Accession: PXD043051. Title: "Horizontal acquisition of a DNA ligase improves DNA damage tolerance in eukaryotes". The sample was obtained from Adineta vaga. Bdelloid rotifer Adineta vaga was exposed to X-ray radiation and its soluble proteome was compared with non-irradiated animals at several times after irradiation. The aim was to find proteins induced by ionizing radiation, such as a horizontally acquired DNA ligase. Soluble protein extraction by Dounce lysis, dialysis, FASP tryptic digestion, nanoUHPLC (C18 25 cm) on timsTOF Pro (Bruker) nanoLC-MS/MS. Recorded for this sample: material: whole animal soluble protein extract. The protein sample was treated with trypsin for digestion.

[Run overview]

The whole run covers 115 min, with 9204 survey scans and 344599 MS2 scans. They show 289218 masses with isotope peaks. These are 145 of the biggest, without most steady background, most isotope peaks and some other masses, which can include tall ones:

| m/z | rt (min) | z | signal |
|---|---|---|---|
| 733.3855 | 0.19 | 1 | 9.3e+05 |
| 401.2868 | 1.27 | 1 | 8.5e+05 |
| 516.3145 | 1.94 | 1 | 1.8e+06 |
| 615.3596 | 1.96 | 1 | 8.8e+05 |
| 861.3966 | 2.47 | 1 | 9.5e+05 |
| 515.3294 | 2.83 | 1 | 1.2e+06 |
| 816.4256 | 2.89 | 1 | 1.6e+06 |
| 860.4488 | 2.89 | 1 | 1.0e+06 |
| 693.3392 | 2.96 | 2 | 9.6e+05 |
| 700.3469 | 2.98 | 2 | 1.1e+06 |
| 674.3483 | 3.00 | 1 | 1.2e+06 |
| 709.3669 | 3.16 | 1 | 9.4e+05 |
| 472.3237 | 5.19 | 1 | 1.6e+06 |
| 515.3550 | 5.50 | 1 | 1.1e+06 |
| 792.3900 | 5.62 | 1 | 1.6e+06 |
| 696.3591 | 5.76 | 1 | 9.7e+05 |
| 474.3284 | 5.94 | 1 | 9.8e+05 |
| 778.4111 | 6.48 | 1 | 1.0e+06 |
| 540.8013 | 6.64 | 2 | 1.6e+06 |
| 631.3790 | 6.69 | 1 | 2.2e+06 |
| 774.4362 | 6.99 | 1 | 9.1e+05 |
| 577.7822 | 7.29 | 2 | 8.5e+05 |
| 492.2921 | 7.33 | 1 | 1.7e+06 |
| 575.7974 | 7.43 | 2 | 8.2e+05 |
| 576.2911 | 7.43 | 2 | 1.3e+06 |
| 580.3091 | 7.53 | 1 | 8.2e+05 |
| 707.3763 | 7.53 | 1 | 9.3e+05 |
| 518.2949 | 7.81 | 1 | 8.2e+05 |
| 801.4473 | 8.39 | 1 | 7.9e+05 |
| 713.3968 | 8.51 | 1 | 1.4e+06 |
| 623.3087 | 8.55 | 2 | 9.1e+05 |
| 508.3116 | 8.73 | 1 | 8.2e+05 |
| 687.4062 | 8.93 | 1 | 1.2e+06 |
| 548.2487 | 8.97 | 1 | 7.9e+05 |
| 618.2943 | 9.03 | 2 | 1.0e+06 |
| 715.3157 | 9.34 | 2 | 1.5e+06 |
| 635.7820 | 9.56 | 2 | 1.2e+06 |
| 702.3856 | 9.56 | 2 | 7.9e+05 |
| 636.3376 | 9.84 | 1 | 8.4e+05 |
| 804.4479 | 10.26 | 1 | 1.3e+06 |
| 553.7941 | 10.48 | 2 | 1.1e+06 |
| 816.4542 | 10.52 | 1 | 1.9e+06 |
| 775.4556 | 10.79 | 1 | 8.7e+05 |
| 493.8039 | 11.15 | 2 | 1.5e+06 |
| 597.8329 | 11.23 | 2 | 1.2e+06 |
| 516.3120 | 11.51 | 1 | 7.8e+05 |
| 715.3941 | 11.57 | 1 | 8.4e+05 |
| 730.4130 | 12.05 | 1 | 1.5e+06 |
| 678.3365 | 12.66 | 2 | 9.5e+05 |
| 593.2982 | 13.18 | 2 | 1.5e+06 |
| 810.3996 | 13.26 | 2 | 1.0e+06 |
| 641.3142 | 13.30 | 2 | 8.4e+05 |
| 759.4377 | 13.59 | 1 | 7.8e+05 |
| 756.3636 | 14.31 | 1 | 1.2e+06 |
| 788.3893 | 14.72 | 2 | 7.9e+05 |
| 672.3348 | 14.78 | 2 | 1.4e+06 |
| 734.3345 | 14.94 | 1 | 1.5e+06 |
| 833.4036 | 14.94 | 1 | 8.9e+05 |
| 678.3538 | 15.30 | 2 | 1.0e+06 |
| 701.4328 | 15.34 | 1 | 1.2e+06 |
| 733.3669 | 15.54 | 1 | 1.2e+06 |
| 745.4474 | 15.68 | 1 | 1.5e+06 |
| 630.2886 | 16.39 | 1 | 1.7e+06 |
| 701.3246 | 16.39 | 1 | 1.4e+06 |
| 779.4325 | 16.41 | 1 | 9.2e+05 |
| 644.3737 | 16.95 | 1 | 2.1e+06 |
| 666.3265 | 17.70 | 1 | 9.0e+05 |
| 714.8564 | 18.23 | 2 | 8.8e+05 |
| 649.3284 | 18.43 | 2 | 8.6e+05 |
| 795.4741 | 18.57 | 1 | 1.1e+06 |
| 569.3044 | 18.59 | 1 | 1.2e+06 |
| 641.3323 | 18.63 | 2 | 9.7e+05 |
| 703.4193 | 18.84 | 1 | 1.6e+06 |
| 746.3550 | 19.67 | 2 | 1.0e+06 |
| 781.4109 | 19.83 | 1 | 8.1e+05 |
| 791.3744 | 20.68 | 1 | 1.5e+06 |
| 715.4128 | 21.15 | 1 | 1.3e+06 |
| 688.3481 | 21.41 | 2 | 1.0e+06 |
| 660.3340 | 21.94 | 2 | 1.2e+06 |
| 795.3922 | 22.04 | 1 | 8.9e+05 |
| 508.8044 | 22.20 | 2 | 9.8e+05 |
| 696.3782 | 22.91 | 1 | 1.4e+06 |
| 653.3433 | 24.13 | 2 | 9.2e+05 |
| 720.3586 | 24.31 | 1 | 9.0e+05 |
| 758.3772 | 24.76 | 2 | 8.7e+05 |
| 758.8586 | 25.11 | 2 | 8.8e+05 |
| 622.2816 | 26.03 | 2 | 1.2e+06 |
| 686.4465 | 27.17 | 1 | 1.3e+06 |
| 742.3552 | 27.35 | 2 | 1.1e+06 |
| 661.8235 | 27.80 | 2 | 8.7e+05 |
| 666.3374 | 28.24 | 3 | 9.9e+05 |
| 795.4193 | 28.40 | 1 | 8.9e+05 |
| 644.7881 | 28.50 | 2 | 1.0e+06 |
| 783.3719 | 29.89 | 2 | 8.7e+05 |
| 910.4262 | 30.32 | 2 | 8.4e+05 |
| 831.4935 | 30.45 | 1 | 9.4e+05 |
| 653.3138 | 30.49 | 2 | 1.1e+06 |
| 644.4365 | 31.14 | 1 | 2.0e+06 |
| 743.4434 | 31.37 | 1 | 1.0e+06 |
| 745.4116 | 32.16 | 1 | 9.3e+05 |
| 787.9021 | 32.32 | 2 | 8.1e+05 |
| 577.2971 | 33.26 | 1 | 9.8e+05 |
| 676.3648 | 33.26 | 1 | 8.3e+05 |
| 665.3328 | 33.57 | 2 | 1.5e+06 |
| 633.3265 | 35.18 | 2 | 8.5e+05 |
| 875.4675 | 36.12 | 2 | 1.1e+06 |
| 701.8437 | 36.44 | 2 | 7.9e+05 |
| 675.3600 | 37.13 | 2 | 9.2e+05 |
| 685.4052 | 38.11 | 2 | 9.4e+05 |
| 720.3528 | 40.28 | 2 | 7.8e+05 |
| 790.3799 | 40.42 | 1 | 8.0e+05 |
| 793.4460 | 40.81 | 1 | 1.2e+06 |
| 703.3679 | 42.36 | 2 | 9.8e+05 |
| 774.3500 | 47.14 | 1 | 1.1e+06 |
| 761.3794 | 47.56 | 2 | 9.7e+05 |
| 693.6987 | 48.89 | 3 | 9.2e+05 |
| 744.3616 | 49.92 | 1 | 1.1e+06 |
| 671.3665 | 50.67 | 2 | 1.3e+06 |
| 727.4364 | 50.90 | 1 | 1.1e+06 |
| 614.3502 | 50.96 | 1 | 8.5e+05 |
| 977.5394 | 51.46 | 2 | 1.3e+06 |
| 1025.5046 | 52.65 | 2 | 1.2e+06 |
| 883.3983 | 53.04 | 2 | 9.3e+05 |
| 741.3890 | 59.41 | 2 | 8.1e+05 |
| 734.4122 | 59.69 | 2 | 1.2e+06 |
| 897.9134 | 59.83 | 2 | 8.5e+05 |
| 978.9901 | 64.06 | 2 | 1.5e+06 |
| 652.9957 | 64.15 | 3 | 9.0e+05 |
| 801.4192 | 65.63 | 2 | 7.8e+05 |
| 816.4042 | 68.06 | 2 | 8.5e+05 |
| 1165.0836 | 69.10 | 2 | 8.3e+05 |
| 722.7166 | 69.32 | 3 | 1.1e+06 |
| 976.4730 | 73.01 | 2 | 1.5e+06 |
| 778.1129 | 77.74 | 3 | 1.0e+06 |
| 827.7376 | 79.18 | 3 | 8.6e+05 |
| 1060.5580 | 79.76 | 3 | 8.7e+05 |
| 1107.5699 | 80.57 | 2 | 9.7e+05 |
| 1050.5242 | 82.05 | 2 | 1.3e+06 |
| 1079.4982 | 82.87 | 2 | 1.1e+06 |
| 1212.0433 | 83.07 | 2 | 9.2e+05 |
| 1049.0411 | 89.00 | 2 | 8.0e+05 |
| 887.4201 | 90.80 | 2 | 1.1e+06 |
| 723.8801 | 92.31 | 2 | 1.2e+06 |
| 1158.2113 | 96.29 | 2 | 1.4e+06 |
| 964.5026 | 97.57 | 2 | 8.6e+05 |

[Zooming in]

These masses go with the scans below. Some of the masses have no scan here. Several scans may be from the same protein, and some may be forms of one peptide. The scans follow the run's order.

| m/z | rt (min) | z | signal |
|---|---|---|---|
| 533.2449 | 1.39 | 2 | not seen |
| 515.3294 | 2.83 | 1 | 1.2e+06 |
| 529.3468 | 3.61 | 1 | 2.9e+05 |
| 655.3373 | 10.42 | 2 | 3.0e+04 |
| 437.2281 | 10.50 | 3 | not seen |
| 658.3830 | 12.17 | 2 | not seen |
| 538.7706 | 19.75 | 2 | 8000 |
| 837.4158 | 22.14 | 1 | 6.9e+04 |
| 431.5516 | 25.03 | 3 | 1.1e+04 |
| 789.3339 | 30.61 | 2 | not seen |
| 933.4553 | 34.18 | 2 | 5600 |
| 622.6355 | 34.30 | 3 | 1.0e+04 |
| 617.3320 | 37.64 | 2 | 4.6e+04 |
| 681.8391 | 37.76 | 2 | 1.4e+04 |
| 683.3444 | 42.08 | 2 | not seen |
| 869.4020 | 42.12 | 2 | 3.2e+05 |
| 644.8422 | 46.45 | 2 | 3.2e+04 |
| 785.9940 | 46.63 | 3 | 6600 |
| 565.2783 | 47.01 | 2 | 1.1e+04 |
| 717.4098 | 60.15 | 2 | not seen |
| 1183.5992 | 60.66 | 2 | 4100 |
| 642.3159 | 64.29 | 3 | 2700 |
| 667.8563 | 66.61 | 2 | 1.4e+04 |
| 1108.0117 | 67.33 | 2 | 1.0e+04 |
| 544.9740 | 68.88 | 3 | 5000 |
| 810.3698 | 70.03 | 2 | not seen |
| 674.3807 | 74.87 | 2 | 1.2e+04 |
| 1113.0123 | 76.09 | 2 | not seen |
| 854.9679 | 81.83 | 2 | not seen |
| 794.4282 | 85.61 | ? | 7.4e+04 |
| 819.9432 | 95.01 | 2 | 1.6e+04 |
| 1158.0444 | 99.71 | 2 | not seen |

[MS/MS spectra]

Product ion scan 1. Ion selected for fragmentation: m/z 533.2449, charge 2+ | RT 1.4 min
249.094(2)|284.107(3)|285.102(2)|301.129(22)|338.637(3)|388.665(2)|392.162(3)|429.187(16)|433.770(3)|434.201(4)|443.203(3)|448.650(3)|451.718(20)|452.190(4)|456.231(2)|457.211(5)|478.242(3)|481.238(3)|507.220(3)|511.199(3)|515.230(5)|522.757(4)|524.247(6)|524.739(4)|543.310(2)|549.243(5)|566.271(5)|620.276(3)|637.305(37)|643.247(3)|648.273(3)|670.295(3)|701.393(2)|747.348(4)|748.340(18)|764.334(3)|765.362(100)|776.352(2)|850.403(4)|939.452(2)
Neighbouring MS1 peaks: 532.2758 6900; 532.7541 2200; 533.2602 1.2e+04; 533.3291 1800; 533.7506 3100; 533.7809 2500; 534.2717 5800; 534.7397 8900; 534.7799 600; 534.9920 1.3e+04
Explained peaks:
301.13  b(2)
429.19  b(3)
443.20  y(7)-17^2
451.72  y(7)^2
524.25  precursor-18^2
524.74  precursor-17^2
549.24  y(4)-17
566.27  y(4)
620.28  y(5)-17
637.31  y(5)
748.34  y(6)-17
765.36  y(6)
Potential peptides: {"YHQANYNR": "very likely"}
From: USP domain-containing protein (XAT740_LOCUS6988, A0A813Y904, Adineta ricciae)

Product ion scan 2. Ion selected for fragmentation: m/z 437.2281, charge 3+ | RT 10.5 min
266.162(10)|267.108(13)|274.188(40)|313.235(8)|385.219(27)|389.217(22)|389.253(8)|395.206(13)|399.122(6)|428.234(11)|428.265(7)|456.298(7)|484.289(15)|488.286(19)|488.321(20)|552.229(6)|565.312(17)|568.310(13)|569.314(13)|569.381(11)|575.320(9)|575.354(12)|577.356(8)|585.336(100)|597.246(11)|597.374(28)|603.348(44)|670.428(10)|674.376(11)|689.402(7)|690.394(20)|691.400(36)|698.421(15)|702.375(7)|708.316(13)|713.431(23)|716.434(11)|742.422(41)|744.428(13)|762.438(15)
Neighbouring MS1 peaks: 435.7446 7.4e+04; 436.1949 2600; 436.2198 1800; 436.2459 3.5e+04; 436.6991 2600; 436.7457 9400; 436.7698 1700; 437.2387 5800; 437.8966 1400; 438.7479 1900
Explained peaks:
274.19  y(2)
389.22  y(3)
395.21  internal EHK
488.29  y(4)
568.31  y(5)-17
575.32  y(10)^2
585.34  y(5)
597.25  b(5)
708.32  b(6)-17
713.43  y(6)
Potential peptides: {"C(+57.02)GIEHKPVDVR": "near certain"}
From: Glucosidase 2 subunit beta (EDS130_LOCUS9284, A0A813YZ60, Adineta ricciae)

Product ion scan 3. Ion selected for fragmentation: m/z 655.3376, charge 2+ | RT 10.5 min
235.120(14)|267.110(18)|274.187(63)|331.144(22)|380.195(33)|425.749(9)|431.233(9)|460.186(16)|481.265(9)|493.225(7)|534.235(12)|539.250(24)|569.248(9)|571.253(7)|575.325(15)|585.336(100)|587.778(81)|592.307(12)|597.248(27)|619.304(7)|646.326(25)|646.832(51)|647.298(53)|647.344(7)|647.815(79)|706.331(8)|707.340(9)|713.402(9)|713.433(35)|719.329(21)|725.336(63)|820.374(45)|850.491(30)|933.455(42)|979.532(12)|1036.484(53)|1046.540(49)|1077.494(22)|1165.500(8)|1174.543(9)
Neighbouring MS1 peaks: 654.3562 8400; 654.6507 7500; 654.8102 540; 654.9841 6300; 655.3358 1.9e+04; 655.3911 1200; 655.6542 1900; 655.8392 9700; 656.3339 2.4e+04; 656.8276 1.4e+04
Same neutral mass as scan 2, in a different charge state and at about the same time. The peaks in common include that scan's b(5), y(2), y(5), y(6) and y(10)^2.
Explained peaks:
267.11  internal EH
274.19  y(2)
331.14  b(3)
380.20  internal IEH
425.75  y(7)^2
460.19  b(4)
481.27  y(8)-18^2
569.25  a(5)
575.33  y(10)^2
585.34  y(5)
597.25  b(5)
646.83  precursor-17^2
713.43  y(6)
725.34  b(6)
850.49  y(7)
979.53  y(8)
1036.48  b(9)
Potential peptides: {"C(+57.02)GIEHKPVDVR": "near certain"}
From: Glucosidase 2 subunit beta (EDS130_LOCUS9284, A0A813YZ60, Adineta ricciae)

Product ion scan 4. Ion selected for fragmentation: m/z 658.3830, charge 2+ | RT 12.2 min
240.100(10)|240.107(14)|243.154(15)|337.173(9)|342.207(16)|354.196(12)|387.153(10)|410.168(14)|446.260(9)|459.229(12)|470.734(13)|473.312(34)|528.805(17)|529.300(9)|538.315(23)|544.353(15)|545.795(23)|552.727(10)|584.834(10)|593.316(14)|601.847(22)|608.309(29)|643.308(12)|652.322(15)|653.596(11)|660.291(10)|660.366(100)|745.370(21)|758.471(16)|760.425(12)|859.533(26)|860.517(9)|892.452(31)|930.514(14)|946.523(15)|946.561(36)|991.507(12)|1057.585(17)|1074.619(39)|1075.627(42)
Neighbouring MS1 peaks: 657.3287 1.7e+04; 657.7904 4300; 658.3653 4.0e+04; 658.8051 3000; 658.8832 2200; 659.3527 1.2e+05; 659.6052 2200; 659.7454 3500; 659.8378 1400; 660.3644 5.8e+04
Explained peaks:
342.21  a(3)
473.31  y(4)
528.81  y(10)-18^2
529.30  y(10)-17^2
544.35  y(5)
601.85  y(11)^2
758.47  y(7)
859.53  y(8)
946.56  y(9)
1057.59  y(10)-17
1074.62  y(10)
1075.63  y(10) iso1
Potential peptides: {"LQQSTLTAPTKK": "near certain"}
From: Trs120/TRAPPC9 N-terminal domain-containing protein (XAT740_LOCUS16178, A0A814L279, Adineta ricciae)

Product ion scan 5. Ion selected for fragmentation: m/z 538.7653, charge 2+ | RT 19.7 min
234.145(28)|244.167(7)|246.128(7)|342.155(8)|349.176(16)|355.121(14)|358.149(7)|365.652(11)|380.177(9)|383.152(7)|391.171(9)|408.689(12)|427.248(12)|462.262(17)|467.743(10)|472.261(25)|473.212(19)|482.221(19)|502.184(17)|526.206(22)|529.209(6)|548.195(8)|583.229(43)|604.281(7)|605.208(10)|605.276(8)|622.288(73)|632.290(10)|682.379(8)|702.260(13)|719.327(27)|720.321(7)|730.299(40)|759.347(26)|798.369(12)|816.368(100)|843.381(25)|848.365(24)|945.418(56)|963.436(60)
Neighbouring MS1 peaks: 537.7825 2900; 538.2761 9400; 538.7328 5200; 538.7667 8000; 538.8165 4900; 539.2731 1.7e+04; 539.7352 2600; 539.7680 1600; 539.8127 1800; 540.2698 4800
Explained peaks:
234.15  y(2)
342.16  internal FGH
349.18  y(3)
355.12  internal GHC(+57.02)
380.18  y(6)^2
408.69  y(7)^2
462.26  y(4)
473.21  y(8)-18^2
482.22  y(8)^2
502.18  internal FGHC(+57.02)
526.21  internal HC(+57.02)LD
604.28  y(5)-18
622.29  y(5)
759.35  y(6)
816.37  y(7)
843.38  b(7)
945.42  y(8)-18
963.44  y(8)
Potential peptides: {"IFGHC(+57.02)LDSK": "near certain"}
From: USP domain-containing protein (XAT740_LOCUS6988, A0A813Y904, Adineta ricciae)
Looks chimeric with: MPESC(+57.02)PMPK/2 at m/z 538.74, with y(2) 244.17, y(4) 472.26, b(5) 605.21, y(5) 632.29, b(6) 702.26, y(6) 719.33, y(7) 848.37

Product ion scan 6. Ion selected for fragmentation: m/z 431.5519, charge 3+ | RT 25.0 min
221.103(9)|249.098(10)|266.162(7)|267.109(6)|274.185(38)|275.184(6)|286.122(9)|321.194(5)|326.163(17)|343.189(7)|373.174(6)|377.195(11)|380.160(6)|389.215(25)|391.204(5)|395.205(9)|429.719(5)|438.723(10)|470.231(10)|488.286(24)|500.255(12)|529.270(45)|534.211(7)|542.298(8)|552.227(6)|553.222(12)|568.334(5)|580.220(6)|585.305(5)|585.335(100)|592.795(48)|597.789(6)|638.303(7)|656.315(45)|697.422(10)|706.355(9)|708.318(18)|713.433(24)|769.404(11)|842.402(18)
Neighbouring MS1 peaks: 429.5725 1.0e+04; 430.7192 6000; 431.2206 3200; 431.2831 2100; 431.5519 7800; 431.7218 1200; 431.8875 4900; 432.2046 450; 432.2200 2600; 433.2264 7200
Compared with scan 3, this peptide measures about 17.03 Da lighter. Recurring here: that scan's y(2), y(5) and y(6). Moved by the same mass: scan 3's b(5) to 580.22, b(6) to 708.32.
Explained peaks:
274.19  y(2)
286.12  a(3)
377.20  internal EHK-18
389.22  y(3)
395.21  internal EHK
488.29  y(4)
552.23  a(5)
580.22  b(5)
585.34  y(5)
708.32  b(6)
713.43  y(6)
Potential peptides: {"C(+39.99)GIEHKPVDVR": "likely"}
From: Glucosidase 2 subunit beta (EDS130_LOCUS9284, A0A813YZ60, Adineta ricciae), if the peptide is right

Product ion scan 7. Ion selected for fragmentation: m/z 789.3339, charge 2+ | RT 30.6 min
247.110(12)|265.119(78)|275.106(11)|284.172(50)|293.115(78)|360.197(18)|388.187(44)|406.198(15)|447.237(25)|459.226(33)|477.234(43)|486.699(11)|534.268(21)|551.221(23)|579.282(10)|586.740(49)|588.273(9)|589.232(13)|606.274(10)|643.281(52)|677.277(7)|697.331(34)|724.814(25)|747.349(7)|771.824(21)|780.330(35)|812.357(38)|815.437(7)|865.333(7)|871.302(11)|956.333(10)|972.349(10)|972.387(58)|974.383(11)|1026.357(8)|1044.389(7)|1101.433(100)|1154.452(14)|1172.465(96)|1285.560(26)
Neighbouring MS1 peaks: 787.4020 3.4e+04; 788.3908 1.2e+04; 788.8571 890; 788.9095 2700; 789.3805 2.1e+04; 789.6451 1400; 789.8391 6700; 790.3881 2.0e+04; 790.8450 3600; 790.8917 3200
Explained peaks:
265.12  a(2)
275.11  b(2)-18
284.17  y(2)
293.12  b(2)
388.19  b(3)-18
406.20  b(3)
447.24  y(3)
459.23  b(4)-18
477.23  b(4)
486.70  y(7)^2
534.27  y(4)
551.22  y(8)^2
586.74  y(9)^2
588.27  b(5)-18
606.27  b(5)
643.28  y(10)^2
697.33  y(5)
724.81  y(11)^2
780.33  precursor-18^2
812.36  y(6)
972.39  y(7)
1044.39  b(8)
1101.43  y(8)
1154.45  y(9)-18
1172.47  y(9)
1285.56  y(10)
Potential peptides: {"EYLAEC(+57.02)DYSYHK": "near certain"}
From: USP domain-containing protein (XAT740_LOCUS6988, A0A813Y904, Adineta ricciae)

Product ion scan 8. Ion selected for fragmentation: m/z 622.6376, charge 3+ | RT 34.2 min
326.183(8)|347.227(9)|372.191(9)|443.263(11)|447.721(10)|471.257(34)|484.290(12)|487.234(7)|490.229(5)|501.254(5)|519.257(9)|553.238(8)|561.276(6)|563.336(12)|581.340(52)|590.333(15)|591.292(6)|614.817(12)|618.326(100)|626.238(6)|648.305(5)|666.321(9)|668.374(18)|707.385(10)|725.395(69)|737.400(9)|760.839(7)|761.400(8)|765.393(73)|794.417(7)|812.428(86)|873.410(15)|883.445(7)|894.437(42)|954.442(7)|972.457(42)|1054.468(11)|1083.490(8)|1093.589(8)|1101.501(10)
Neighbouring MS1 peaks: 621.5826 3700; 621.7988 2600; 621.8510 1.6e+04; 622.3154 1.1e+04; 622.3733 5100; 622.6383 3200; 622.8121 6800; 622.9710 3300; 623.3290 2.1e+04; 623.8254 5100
Explained peaks:
347.23  y(3)
372.19  b(4)
443.26  a(5)
447.72  b(8)^2
471.26  b(5)
484.29  y(4)
563.34  y(5)-18
581.34  y(5)
590.33  a(6)
618.33  b(6)
668.37  y(6)
707.39  y(7)-18
725.40  y(7)
737.40  a(7)
765.39  b(7)
794.42  y(8)-18
812.43  y(8)
894.44  b(8)
954.44  y(9)-18
972.46  y(9)
1054.47  b(9)
1083.49  y(10)-18
1101.50  y(10)
Potential peptides: {"KGADVFFEC(+57.02)SGSPHSIK": "near certain"}
From: Ig-like domain-containing protein (EDS130_LOCUS24689, A0A814VRE0, Adineta ricciae)

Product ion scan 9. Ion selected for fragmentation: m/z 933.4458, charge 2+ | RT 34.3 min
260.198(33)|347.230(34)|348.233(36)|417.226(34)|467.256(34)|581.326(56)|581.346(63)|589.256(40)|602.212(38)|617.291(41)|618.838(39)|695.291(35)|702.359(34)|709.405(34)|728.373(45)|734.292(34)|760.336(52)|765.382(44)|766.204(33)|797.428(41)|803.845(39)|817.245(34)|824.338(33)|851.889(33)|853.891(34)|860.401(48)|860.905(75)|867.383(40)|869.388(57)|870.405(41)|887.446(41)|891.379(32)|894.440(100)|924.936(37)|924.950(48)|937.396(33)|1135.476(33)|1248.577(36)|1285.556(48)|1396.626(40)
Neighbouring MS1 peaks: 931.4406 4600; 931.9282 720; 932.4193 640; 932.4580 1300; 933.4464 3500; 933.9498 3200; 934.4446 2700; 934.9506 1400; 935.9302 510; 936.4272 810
Same neutral mass as scan 8, at another charge and at about the same time. Recurring here: that scan's b(7), b(8), y(3) and y(5).
Explained peaks:
260.20  y(2)
347.23  y(3)
467.26  y(4)-17
581.35  y(5)
760.34  b(14)^2
765.38  b(7)
803.85  b(15)^2
851.89  b(16)-17^2
860.40  b(16)^2
860.91  b(16)^2 iso1
869.39  y(16)^2
894.44  b(8)
924.94  precursor-17^2
1248.58  y(11)
1285.56  b(12)
Potential peptides: {"KGADVFFEC(+57.02)SGSPHSIK": "near certain"}
From: Ig-like domain-containing protein (EDS130_LOCUS24689, A0A814VRE0, Adineta ricciae)

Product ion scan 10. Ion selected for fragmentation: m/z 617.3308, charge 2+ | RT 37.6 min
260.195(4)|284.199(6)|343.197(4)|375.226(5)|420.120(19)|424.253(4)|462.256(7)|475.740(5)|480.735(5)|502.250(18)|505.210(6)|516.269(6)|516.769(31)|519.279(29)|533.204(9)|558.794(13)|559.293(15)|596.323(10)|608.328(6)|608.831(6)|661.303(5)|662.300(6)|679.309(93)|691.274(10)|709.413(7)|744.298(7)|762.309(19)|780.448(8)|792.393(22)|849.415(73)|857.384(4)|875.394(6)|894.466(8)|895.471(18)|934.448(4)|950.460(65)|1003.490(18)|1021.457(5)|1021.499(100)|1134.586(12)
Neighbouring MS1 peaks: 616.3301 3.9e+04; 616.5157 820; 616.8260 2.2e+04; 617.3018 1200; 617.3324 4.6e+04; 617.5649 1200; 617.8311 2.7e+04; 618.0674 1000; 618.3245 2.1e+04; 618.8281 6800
Explained peaks:
260.20  y(2)
284.20  b(3)
343.20  internal LATG
375.23  y(3)
420.12  internal C(+57.02)GSD
424.25  b(5)-18
462.26  y(4)
502.25  y(5)-17
519.28  y(5)
558.79  y(11)-18^2
559.29  y(11)-18^2 iso1
608.33  precursor-18^2
608.83  precursor-18^2 iso1
661.30  y(6)-18
679.31  y(6)
792.39  y(7)
849.42  y(8)
950.46  y(9)
1003.49  y(10)-18
1021.50  y(10)
1134.59  y(11)
Potential peptides: {"VLATGIC(+57.02)GSDLK": "near certain"}
From: Ig-like domain-containing protein (EDS130_LOCUS24689, A0A814VRE0, Adineta ricciae)

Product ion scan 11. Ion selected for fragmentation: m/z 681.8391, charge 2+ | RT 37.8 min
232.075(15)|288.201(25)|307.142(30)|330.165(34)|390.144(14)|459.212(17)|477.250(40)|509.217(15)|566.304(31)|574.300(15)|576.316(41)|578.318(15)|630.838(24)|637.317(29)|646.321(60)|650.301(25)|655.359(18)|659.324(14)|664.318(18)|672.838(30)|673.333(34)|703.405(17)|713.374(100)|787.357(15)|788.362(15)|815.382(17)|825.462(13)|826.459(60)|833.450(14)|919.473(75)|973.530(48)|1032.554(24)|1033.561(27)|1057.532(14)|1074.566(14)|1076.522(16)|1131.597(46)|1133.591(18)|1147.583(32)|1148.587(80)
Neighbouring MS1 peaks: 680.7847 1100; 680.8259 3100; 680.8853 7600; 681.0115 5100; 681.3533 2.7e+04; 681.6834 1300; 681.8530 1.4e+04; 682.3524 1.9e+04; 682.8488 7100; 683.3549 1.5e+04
Explained peaks:
232.08  b(2)
307.14  y(2)
390.14  b(4)
477.25  y(4)
566.30  y(10)^2
576.32  y(5)
637.32  y(11)-18^2
646.32  y(11)^2
650.30  b(6)
672.84  precursor-18^2
713.37  y(6)
787.36  b(7)
826.46  y(7)
973.53  y(8)
1074.57  y(9)
1131.60  y(10)
Potential peptides: {"AC(+57.02)GTFLHVGIC(+57.02)K": "near certain"}
From: Ig-like domain-containing protein (EDS130_LOCUS24689, A0A814VRE0, Adineta ricciae)

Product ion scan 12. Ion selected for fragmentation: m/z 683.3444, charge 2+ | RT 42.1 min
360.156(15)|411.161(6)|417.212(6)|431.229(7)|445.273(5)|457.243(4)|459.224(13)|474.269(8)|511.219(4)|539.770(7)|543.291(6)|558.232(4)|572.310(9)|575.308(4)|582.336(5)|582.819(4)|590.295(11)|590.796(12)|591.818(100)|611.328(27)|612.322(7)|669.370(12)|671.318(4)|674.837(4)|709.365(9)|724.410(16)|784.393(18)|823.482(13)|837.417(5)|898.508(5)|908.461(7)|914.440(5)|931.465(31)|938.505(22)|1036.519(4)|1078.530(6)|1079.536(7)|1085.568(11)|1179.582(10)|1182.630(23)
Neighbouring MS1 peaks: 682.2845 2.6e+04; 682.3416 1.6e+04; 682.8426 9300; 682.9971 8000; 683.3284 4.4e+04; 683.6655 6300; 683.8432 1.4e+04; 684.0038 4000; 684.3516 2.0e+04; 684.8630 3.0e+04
Explained peaks:
411.16  internal DSHA
417.21  b(4)-18
445.27  y(4)
511.22  internal TFFD
539.77  y(9)^2
582.34  y(5)
590.30  y(10)^2
590.80  y(10)^2 iso1
669.37  y(6)
674.84  precursor-17^2
784.39  y(7)
914.44  y(8)-17
931.47  y(8)
1078.53  y(9)
1079.54  y(9) iso1
1179.58  y(10)
Potential peptides: {"SVTFFDSHALNK": "near certain"}
From: Trs120/TRAPPC9 N-terminal domain-containing protein (XAT740_LOCUS16178, A0A814L279, Adineta ricciae)

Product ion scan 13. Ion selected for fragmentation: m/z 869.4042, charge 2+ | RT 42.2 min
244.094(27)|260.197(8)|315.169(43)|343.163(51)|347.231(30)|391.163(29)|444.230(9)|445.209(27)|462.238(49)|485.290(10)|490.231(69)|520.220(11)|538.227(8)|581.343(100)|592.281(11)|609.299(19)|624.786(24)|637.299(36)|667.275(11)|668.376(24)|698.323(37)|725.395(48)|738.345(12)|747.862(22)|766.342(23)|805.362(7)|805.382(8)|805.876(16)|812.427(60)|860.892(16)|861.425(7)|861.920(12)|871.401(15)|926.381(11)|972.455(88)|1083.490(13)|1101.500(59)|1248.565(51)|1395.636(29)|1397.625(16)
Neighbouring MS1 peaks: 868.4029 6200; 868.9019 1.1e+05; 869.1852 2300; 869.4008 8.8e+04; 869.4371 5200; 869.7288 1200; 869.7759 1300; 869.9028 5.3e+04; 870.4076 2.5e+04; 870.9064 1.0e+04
Relative to scan 9, the neutral mass is about 128.08 Da lighter. Recurring here: scan 9's y(2), y(3), y(5) and y(11). Moved by the same mass, divided by the ion's charge: that scan's b(7) to 637.30 (b(6) here), b(8) to 766.34 (b(7) here), y(16)^2 to 805.36 (y(14)^2 here).
Explained peaks:
244.09  b(3)
260.20  y(2)
315.17  a(4)
343.16  b(4)
347.23  y(3)
462.24  a(5)
490.23  b(5)
581.34  y(5)
624.79  y(11)^2
637.30  b(6)
668.38  y(6)
698.32  y(12)^2
725.40  y(7)
738.35  a(7)
747.86  y(13)^2
766.34  b(7)
805.36  y(14)^2
812.43  y(8)
860.89  precursor-17^2
926.38  b(8)
972.46  y(9)
1083.49  y(10)-18
1101.50  y(10)
1248.57  y(11)
1395.64  y(12)
Potential peptides: {"GADVFFEC(+57.02)SGSPHSIK": "near certain"}
From: Ig-like domain-containing protein (EDS130_LOCUS24689, A0A814VRE0, Adineta ricciae)

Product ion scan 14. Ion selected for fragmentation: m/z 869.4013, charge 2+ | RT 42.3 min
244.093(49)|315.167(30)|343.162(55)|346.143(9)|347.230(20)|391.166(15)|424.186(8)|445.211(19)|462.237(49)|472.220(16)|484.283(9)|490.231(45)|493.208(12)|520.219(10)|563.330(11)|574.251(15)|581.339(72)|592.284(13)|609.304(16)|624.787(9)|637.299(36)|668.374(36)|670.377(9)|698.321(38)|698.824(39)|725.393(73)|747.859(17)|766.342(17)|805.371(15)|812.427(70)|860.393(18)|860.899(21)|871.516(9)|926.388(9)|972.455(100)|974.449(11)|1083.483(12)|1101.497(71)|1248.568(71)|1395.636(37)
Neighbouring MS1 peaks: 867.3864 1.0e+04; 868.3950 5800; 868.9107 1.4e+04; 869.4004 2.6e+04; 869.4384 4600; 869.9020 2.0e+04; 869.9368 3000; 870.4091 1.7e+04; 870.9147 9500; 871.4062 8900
Same precursor as scan 13 and at about the same time. Recurring here: that scan's y(9), y(10), y(11), y(11)^2, y(12), y(12)^2, y(13)^2 and y(14)^2.
Explained peaks:
244.09  b(3)
315.17  a(4)
343.16  b(4)
347.23  y(3)
424.19  internal FFE
462.24  a(5)
472.22  b(5)-18
484.28  y(4)
490.23  b(5)
563.33  y(5)-18
581.34  y(5)
609.30  a(6)
624.79  y(11)^2
637.30  b(6)
668.37  y(6)
698.32  y(12)^2
698.82  y(12)^2 iso1
725.39  y(7)
747.86  y(13)^2
766.34  b(7)
805.37  y(14)^2
812.43  y(8)
860.39  precursor-18^2
860.90  precursor-18^2 iso1
972.46  y(9)
1083.48  y(10)-18
1101.50  y(10)
1248.57  y(11)
1395.64  y(12)
Potential peptides: {"GADVFFEC(+57.02)SGSPHSIK": "near certain"}
From: Ig-like domain-containing protein (EDS130_LOCUS24689, A0A814VRE0, Adineta ricciae)

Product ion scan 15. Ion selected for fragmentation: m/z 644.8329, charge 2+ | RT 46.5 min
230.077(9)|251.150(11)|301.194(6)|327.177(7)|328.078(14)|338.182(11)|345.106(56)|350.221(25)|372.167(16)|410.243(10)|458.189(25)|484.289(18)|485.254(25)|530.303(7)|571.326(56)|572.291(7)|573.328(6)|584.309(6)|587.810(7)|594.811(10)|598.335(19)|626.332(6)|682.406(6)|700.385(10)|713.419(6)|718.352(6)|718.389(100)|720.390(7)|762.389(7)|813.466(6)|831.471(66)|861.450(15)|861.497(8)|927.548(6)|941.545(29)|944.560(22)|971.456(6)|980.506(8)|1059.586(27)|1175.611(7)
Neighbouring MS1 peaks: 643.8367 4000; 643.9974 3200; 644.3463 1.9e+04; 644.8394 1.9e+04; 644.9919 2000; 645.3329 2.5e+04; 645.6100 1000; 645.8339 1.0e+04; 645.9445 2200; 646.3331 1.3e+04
Explained peaks:
230.08  b(2)
251.15  internal HL
328.08  b(3)-17
338.18  internal SHL
345.11  b(3)
372.17  internal FSH
458.19  b(4)
484.29  y(4)
485.25  internal IFSH
530.30  y(9)^2
571.33  y(5)
587.81  y(10)^2
700.39  y(6)-18
718.35  b(6)
718.39  y(6)
813.47  y(7)-18
831.47  y(7)
944.56  y(8)
1059.59  y(9)
Potential peptides: {"NDDLIFSHLSK": "near certain"}
From: Trs120/TRAPPC9 N-terminal domain-containing protein (XAT740_LOCUS16178, A0A814L279, Adineta ricciae)

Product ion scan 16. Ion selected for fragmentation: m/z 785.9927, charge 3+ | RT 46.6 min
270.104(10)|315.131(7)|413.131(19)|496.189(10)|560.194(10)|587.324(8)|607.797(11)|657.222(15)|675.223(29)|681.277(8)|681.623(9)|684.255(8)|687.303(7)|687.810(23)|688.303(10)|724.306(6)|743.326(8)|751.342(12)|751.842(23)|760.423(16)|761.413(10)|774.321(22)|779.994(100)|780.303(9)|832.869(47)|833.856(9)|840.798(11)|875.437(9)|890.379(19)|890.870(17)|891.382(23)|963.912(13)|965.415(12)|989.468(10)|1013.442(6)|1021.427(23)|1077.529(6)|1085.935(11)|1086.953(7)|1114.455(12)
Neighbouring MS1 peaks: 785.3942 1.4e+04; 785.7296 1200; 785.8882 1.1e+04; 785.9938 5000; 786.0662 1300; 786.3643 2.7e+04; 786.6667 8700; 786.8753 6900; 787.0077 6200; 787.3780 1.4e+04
Explained peaks:
315.13  b(3)
413.13  b(4)-17
560.19  b(5)-17
675.22  b(6)-17
684.26  b(11)^2
687.30  y(11)^2
724.31  y(17)^3
751.34  y(12)^2
760.42  y(6)
779.99  precursor-18^3
780.30  precursor-17^3
832.87  y(13)^2
840.80  b(14)-17^2
875.44  y(7)
890.38  y(14)^2
963.91  y(15)^2
989.47  y(8)
1021.43  y(16)^2
1085.94  y(17)^2
1114.46  y(18)^2
Potential peptides: {"QGEDFDYQC(+57.02)HSNDTWGQIR": "near certain"}
From: USP domain-containing protein (XAT740_LOCUS6988, A0A813Y904, Adineta ricciae)

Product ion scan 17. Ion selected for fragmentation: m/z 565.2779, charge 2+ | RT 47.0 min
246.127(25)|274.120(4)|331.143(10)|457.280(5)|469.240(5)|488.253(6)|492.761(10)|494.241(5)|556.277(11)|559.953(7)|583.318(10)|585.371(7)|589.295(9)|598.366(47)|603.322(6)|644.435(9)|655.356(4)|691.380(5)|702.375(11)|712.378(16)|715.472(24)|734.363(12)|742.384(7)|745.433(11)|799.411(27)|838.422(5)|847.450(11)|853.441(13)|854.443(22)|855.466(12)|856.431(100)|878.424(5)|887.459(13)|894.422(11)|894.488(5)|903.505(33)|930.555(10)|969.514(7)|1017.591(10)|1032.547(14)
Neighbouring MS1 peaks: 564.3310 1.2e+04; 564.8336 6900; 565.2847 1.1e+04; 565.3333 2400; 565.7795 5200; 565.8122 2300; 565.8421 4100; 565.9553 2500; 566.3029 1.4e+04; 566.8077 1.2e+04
Explained peaks:
246.13  a(2)
274.12  b(2)
331.14  b(3)
556.28  precursor-18^2
655.36  y(5)
712.38  y(6)
799.41  y(7)
838.42  y(8)-18
856.43  y(8)
969.51  y(9)
Potential peptides: {"C(+57.02)LGSGFYGLR": "near certain"}
From: Uncharacterized protein (EDS130_LOCUS22297, A0A814SEJ0, Adineta ricciae)

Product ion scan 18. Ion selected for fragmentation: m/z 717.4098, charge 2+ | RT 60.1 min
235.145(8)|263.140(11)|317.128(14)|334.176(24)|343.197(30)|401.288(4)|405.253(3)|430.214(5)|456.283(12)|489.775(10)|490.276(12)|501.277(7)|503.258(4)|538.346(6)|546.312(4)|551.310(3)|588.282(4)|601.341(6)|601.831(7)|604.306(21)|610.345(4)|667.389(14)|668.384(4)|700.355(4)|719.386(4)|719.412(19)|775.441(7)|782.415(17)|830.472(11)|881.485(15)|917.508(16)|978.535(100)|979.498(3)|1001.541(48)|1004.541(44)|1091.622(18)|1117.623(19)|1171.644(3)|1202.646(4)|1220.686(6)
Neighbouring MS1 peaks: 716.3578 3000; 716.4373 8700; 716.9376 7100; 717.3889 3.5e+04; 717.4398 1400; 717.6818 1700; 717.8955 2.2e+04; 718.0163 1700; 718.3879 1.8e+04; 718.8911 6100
Explained peaks:
343.20  b(3)
401.29  y(3)
456.28  b(4)
489.78  y(8)^2
490.28  y(8)^2 iso1
538.35  y(4)
546.31  y(9)^2
601.34  y(10)-18^2
601.83  y(10)-17^2
610.35  y(10)^2
667.39  y(5)
782.42  y(6)
881.49  y(7)
978.54  y(8)
1091.62  y(9)
1202.65  y(10)-17
Potential peptides: {"TLQLPVDEHLLR": "near certain"}
From: USP domain-containing protein (XAT740_LOCUS6988, A0A813Y904, Adineta ricciae)

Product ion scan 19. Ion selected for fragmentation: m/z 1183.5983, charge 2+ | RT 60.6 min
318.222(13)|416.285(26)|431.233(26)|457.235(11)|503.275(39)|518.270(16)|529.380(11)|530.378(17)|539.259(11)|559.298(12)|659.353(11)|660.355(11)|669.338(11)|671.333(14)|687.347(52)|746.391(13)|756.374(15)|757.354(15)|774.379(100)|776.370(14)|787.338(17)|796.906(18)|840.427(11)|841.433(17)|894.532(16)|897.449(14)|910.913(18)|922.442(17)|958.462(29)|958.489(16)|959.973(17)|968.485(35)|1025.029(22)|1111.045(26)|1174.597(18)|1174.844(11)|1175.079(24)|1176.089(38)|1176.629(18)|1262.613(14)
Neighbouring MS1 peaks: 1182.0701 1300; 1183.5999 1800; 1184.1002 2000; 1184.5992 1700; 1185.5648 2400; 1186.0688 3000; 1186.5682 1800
Explained peaks:
416.29  y(4)
431.23  b(4)
529.38  y(5)
559.30  b(6)
659.35  a(7)
669.34  b(7)-18
687.35  b(7)
746.39  a(8)
756.37  b(8)-18
757.35  b(8)-17
774.38  b(8)
796.91  y(15)^2
840.43  y(16)^2
894.53  y(8)
958.46  b(10)
959.97  y(19)-17^2
968.49  y(19)^2
1025.03  y(20)^2
1174.60  precursor-18^2
1175.08  precursor-17^2
Potential peptides: {"MSVIAGQSPSPSSNETTYIVAVK": "very likely"}
From: Cation-transporting ATPase (BJG266_LOCUS6966, A0A815BIC8, Adineta steineri)

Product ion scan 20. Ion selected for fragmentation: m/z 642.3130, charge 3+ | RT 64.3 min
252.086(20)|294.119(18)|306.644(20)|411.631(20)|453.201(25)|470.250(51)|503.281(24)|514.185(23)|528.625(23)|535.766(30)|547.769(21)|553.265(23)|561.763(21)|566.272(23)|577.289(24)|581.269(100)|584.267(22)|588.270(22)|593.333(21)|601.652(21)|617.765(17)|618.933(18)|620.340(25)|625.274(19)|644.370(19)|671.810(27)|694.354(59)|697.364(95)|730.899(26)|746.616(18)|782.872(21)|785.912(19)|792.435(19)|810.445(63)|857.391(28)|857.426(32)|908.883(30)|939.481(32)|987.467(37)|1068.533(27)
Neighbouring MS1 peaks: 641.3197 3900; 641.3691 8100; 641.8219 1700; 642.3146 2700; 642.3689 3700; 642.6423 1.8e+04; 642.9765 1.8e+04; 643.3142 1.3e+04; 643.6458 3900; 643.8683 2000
Explained peaks:
453.20  y(3)
470.25  b(8)^2
566.27  b(5)-18
581.27  y(4)
694.35  y(5)
697.36  b(6)
792.44  b(7)-18
810.45  b(7)
857.43  y(6)
939.48  b(8)
1068.53  b(9)
Potential peptides: {"RPENSLLEEYLQYDR": "very likely"}
From: a variant or close relative of Trs120/TRAPPC9 N-terminal domain-containing protein (XAT740_LOCUS16178, A0A814L279, Adineta ricciae)

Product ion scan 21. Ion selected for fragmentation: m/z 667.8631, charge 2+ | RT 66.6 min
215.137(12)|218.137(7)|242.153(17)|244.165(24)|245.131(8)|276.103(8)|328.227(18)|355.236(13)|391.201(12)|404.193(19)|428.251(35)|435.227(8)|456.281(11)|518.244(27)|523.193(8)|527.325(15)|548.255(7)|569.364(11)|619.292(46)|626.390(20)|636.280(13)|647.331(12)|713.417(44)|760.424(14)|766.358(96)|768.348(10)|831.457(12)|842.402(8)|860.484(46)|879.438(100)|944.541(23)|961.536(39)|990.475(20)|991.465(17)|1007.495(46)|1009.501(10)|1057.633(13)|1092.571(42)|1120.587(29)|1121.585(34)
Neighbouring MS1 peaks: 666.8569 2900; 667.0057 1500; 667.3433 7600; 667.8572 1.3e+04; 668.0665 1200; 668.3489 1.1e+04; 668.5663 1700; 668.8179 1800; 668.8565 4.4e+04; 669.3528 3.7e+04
Explained peaks:
215.14  b(2)
244.17  y(2)
328.23  b(3)
355.24  internal LLQ
404.19  y(3)
456.28  b(4)
518.24  y(4)
523.19  internal FTNC(+57.02)
569.36  b(5)
619.29  y(5)
766.36  y(6)
879.44  y(7)
990.48  y(8)-17
1007.50  y(8)
1120.59  y(9)
1121.59  y(9) iso1
Potential peptides: {"TLLQIFTNC(+57.02)PK": "near certain"}
From: USP domain-containing protein (XAT740_LOCUS6988, A0A813Y904, Adineta ricciae)
Looks chimeric with: IMMTFSVVPSPK/2 at m/z 668.85, with b(2) 245.13, y(4) 428.25, y(6) 626.39, y(7) 713.42, y(8) 860.48, y(9) 961.54, y(10) 1092.57

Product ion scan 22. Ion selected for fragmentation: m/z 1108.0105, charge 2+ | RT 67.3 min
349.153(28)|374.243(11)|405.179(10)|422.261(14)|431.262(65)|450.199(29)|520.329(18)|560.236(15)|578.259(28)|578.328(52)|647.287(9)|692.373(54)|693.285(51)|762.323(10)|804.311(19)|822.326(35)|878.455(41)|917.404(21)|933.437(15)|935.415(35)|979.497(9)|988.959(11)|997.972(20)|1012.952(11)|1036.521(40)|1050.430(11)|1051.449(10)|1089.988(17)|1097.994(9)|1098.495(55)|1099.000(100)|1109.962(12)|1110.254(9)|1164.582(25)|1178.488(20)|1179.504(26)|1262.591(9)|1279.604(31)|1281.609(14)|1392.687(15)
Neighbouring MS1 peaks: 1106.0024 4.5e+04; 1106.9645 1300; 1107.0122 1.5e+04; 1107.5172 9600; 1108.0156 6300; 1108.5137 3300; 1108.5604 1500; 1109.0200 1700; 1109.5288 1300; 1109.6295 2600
Explained peaks:
349.15  b(3)
374.24  y(3)
431.26  y(4)
450.20  b(4)
560.24  b(5)-18
578.26  b(5)
578.33  y(5)
692.37  y(6)
693.29  b(6)
804.31  b(7)-18
822.33  b(7)
878.46  y(7)
917.40  b(8)-18
933.44  y(16)^2
935.42  b(8)
979.50  y(8)
988.96  y(17)-17^2
1036.52  y(9)
1050.43  b(9)
1098.50  precursor-18^2
1099.00  precursor-17^2
1164.58  y(10)
1178.49  b(10)
1262.59  y(11)-17
1279.60  y(11)
1392.69  y(12)
Potential peptides: {"GYQTQDEIDQGTWNFGLNK selected as M+1": "very likely"}

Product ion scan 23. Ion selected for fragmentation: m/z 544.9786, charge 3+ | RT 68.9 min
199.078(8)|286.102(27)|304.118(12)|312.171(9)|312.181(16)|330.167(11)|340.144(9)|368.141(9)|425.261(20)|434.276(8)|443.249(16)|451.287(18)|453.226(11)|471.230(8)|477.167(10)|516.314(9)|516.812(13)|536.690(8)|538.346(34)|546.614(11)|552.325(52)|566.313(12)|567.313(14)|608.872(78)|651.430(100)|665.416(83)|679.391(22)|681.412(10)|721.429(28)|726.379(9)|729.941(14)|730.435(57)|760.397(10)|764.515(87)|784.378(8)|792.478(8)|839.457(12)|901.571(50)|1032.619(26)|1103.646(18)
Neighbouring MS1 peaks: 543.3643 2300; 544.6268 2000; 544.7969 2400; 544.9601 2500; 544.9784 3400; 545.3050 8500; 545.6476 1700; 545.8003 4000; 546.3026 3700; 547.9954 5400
Explained peaks:
286.10  b(3)-18
304.12  b(3)
312.18  y(2)
330.17  internal SEL
340.14  internal AMH
425.26  y(3)
443.25  internal SELL
451.29  y(7)^2
453.23  internal LAMH
516.81  y(8)^2
538.35  y(4)
552.33  y(9)^2
608.87  y(10)^2
651.43  y(5)
665.42  y(11)^2
721.43  y(12)-17^2
729.94  y(12)^2
764.52  y(6)
901.57  y(7)
1032.62  y(8)
1103.65  y(9)
Potential peptides: {"SSELLAMHLLLIHR": "near certain"}
From: Uncharacterized protein (EDS130_LOCUS22297, A0A814SEJ0, Adineta ricciae)

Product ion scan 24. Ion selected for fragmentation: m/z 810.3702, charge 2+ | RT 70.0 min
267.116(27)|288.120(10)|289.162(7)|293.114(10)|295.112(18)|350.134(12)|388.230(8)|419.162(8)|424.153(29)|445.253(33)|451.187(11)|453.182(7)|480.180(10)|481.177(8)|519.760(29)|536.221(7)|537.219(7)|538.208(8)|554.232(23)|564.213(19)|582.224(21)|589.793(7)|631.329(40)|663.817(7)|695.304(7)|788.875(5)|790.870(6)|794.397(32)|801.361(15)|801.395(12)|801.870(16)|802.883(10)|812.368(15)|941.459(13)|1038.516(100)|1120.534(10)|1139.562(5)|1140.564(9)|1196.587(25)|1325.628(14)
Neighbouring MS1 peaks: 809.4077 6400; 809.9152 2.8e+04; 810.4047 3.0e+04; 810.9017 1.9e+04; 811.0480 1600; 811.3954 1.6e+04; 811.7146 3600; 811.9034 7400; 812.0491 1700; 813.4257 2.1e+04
Explained peaks: none
Potential peptides: none found

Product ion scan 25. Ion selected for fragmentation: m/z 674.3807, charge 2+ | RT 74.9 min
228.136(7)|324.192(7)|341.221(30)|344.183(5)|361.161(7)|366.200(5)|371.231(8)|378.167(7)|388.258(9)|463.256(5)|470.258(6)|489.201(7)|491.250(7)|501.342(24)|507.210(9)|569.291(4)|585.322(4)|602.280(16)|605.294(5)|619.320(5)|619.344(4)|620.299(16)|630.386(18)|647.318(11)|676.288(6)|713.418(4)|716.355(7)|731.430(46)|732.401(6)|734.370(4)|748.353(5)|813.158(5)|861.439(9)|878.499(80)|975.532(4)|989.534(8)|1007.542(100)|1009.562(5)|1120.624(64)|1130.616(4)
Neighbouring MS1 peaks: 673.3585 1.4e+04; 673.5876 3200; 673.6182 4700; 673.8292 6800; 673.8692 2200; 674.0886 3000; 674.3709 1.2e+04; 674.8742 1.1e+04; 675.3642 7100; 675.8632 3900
Explained peaks:
228.14  b(2)
324.19  b(3)-17
341.22  b(3)
344.18  internal TEL
371.23  y(3)-17
378.17  internal EFT
388.26  y(3)
470.26  b(4)
491.25  internal IEFT
501.34  y(4)
507.21  internal EFTE
630.39  y(5)
713.42  y(6)-18
731.43  y(6)
878.50  y(7)
989.53  y(8)-18
1007.54  y(8)
1120.62  y(9)
Potential peptides: {"NLIEFTELQIK": "likely"}

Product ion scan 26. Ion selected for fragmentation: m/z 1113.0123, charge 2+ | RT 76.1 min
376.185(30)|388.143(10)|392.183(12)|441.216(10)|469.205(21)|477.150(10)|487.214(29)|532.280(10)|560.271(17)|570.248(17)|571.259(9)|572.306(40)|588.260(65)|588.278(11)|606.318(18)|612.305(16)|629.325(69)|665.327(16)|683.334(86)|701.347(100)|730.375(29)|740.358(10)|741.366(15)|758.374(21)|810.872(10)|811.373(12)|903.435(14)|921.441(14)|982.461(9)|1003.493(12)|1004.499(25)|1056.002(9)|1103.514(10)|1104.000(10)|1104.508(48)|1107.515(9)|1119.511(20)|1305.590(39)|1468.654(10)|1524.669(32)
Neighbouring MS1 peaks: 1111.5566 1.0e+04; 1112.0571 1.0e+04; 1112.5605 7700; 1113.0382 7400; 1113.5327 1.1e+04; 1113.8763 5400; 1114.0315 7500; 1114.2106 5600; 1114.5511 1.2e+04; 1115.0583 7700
Explained peaks: none
Potential peptides: not identified

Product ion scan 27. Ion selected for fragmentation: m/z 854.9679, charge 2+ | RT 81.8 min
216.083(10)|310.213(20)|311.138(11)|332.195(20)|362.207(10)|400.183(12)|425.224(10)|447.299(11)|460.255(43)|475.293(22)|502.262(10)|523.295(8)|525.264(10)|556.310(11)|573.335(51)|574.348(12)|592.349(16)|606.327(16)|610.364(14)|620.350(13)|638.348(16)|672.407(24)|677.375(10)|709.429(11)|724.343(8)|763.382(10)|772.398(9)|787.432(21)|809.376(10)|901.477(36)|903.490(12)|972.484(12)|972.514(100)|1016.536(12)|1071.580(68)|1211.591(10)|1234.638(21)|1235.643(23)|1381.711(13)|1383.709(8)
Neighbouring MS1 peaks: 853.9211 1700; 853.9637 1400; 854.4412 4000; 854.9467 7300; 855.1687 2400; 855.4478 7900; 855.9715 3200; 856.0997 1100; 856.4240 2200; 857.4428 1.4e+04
Explained peaks:
310.21  b(3)-18
311.14  internal FY
332.20  y(3)
362.21  internal TLF
400.18  internal VAND
447.30  a(4)
460.26  y(4)
475.29  b(4)
523.30  internal LFYV
556.31  y(5)-17
573.34  y(5)
610.36  a(5)
620.35  b(5)-18
638.35  b(5)
672.41  y(6)
787.43  y(7)
901.48  y(8)
972.51  y(9)
1071.58  y(10)
1234.64  y(11)
1235.64  y(11) iso1
1381.71  y(12)
Potential peptides: {"LTLFYVANDVIQNAK": "near certain"}
From: CID domain-containing protein (JYZ213_LOCUS37251, A0A815KMG1, Adineta steineri)

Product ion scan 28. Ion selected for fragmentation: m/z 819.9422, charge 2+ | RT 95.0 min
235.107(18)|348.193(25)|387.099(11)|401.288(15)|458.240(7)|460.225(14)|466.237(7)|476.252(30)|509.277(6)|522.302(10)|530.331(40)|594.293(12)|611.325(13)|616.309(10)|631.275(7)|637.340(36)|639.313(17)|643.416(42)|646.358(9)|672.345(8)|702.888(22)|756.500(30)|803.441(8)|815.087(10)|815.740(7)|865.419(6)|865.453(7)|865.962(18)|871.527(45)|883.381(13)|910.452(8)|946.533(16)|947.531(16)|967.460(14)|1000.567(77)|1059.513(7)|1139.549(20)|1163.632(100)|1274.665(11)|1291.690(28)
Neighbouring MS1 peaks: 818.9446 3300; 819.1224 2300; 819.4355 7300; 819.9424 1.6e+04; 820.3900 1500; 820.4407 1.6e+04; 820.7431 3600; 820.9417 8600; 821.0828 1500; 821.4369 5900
Explained peaks:
235.11  b(2)
348.19  b(3)
401.29  y(3)
458.24  b(4)-18
476.25  b(4)
530.33  y(4)
637.34  y(10)-18^2
639.31  b(5)
643.42  y(5)
702.89  y(11)^2
756.50  y(6)
871.53  y(7)
883.38  b(7)
1000.57  y(8)
1163.63  y(9)
1274.67  y(10)-17
1291.69  y(10)
Potential peptides: {"SFLQYEDILELIR": "near certain"}
From: USP domain-containing protein (XAT740_LOCUS6988, A0A813Y904, Adineta ricciae)

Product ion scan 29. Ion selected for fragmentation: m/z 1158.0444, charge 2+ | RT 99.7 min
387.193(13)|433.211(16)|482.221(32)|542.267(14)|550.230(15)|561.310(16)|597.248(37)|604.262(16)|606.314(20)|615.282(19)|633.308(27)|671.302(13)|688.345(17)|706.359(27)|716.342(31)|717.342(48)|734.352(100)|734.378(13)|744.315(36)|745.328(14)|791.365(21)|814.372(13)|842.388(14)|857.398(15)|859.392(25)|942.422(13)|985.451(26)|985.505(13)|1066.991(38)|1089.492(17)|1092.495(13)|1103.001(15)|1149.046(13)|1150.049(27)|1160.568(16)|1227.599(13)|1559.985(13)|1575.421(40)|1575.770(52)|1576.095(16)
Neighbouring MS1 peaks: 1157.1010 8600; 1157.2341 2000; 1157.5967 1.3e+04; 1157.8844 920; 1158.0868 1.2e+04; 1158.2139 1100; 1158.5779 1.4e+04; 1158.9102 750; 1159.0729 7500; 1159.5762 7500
Explained peaks:
482.22  y(3)
550.23  internal WDFT
597.25  y(4)
615.28  b(5)-18
633.31  b(5)
706.36  a(6)
716.34  b(6)-18
734.35  b(6)
744.32  y(5)
791.37  y(12)^2
857.40  y(6)
942.42  b(8)-18
985.45  y(7)
1092.50  y(17)-18^2
1149.05  precursor-18^2
1227.60  y(9)
Potential peptides: {"LAWDFTPEQLEQLFDC(+57.02)FR": "very likely"}
From: USP domain-containing protein (XAT740_LOCUS6988, A0A813Y904, Adineta ricciae)

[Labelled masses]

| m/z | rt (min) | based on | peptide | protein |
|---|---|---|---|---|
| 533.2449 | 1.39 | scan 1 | YHQANYNR | USP domain-containing protein (A0A813Y904) |
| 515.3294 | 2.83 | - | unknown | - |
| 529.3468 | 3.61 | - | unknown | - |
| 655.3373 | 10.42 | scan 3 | C(+57.02)GIEHKPVDVR | Glucosidase 2 subunit beta (A0A813YZ60) |
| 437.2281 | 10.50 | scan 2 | C(+57.02)GIEHKPVDVR | Glucosidase 2 subunit beta (A0A813YZ60) |
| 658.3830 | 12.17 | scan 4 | LQQSTLTAPTKK | Trs120/TRAPPC9 N-terminal domain-containing protein (A0A814L279) |
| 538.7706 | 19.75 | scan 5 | IFGHC(+57.02)LDSK | USP domain-containing protein (A0A813Y904) |
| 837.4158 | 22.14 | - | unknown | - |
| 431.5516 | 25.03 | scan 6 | C(+39.99)GIEHKPVDVR (uncertain) | Glucosidase 2 subunit beta (A0A813YZ60), if the peptide is right |
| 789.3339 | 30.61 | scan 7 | EYLAEC(+57.02)DYSYHK | USP domain-containing protein (A0A813Y904) |
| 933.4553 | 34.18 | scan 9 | KGADVFFEC(+57.02)SGSPHSIK | Ig-like domain-containing protein (A0A814VRE0) |
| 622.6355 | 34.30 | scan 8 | KGADVFFEC(+57.02)SGSPHSIK | Ig-like domain-containing protein (A0A814VRE0) |
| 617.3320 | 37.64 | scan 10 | VLATGIC(+57.02)GSDLK | Ig-like domain-containing protein (A0A814VRE0) |
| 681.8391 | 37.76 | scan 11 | AC(+57.02)GTFLHVGIC(+57.02)K | Ig-like domain-containing protein (A0A814VRE0) |
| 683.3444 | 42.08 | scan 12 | SVTFFDSHALNK | Trs120/TRAPPC9 N-terminal domain-containing protein (A0A814L279) |
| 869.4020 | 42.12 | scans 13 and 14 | GADVFFEC(+57.02)SGSPHSIK | Ig-like domain-containing protein (A0A814VRE0) |
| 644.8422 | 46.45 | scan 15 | NDDLIFSHLSK | Trs120/TRAPPC9 N-terminal domain-containing protein (A0A814L279) |
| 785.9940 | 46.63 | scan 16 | QGEDFDYQC(+57.02)HSNDTWGQIR | USP domain-containing protein (A0A813Y904) |
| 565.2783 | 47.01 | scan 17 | C(+57.02)LGSGFYGLR | Uncharacterized protein (A0A814SEJ0) |
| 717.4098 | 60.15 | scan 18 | TLQLPVDEHLLR | USP domain-containing protein (A0A813Y904) |
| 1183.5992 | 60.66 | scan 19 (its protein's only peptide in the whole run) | MSVIAGQSPSPSSNETTYIVAVK | Cation-transporting ATPase (A0A815BIC8) (rests on one peptide) |
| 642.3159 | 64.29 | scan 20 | RPENSLLEEYLQYDR | a variant or close relative of Trs120/TRAPPC9 N-terminal domain-containing protein (A0A814L279) |
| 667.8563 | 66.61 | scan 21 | TLLQIFTNC(+57.02)PK | USP domain-containing protein (A0A813Y904) |
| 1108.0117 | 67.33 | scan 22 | GYQTQDEIDQGTWNFGLNK selected as M+1 | - |
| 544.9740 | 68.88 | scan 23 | SSELLAMHLLLIHR | Uncharacterized protein (A0A814SEJ0) |
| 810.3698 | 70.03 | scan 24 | unknown | - |
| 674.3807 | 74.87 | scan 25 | NLIEFTELQIK (uncertain) | - |
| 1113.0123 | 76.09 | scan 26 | unknown | - |
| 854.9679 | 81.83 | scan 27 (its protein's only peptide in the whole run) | LTLFYVANDVIQNAK | CID domain-containing protein (A0A815KMG1) (rests on one peptide) |
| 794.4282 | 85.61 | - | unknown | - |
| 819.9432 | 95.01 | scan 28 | SFLQYEDILELIR | USP domain-containing protein (A0A813Y904) |
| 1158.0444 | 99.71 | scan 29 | LAWDFTPEQLEQLFDC(+57.02)FR | USP domain-containing protein (A0A813Y904) |

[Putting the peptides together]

- Scans 1, 5, 7, 16, 18, 21, 28 and 29: 8 peptides of USP domain-containing protein (XAT740_LOCUS6988, A0A813Y904, Adineta ricciae). These scans cover residues 185-192, 456-473, 850-861, 890-908, 1218-1230, 1415-1426, 1651-1659 and 2409-2419 of its 2525 residues.
- Scans 4, 12, 15 and 20: 4 peptides of Trs120/TRAPPC9 N-terminal domain-containing protein (XAT740_LOCUS16178, A0A814L279, Adineta ricciae) or of its close relatives.
- Scans 8, 9, 10, 11, 13 and 14: 4 peptides of Ig-like domain-containing protein (EDS130_LOCUS24689, A0A814VRE0, Adineta ricciae). These scans cover residues 32-43, 246-262 and 270-281 of its 614 residues.
- Scans 17 and 23: 2 peptides of Uncharacterized protein (EDS130_LOCUS22297, A0A814SEJ0, Adineta ricciae). These scans cover residues 363-372 and 1615-1628 of its 1758 residues.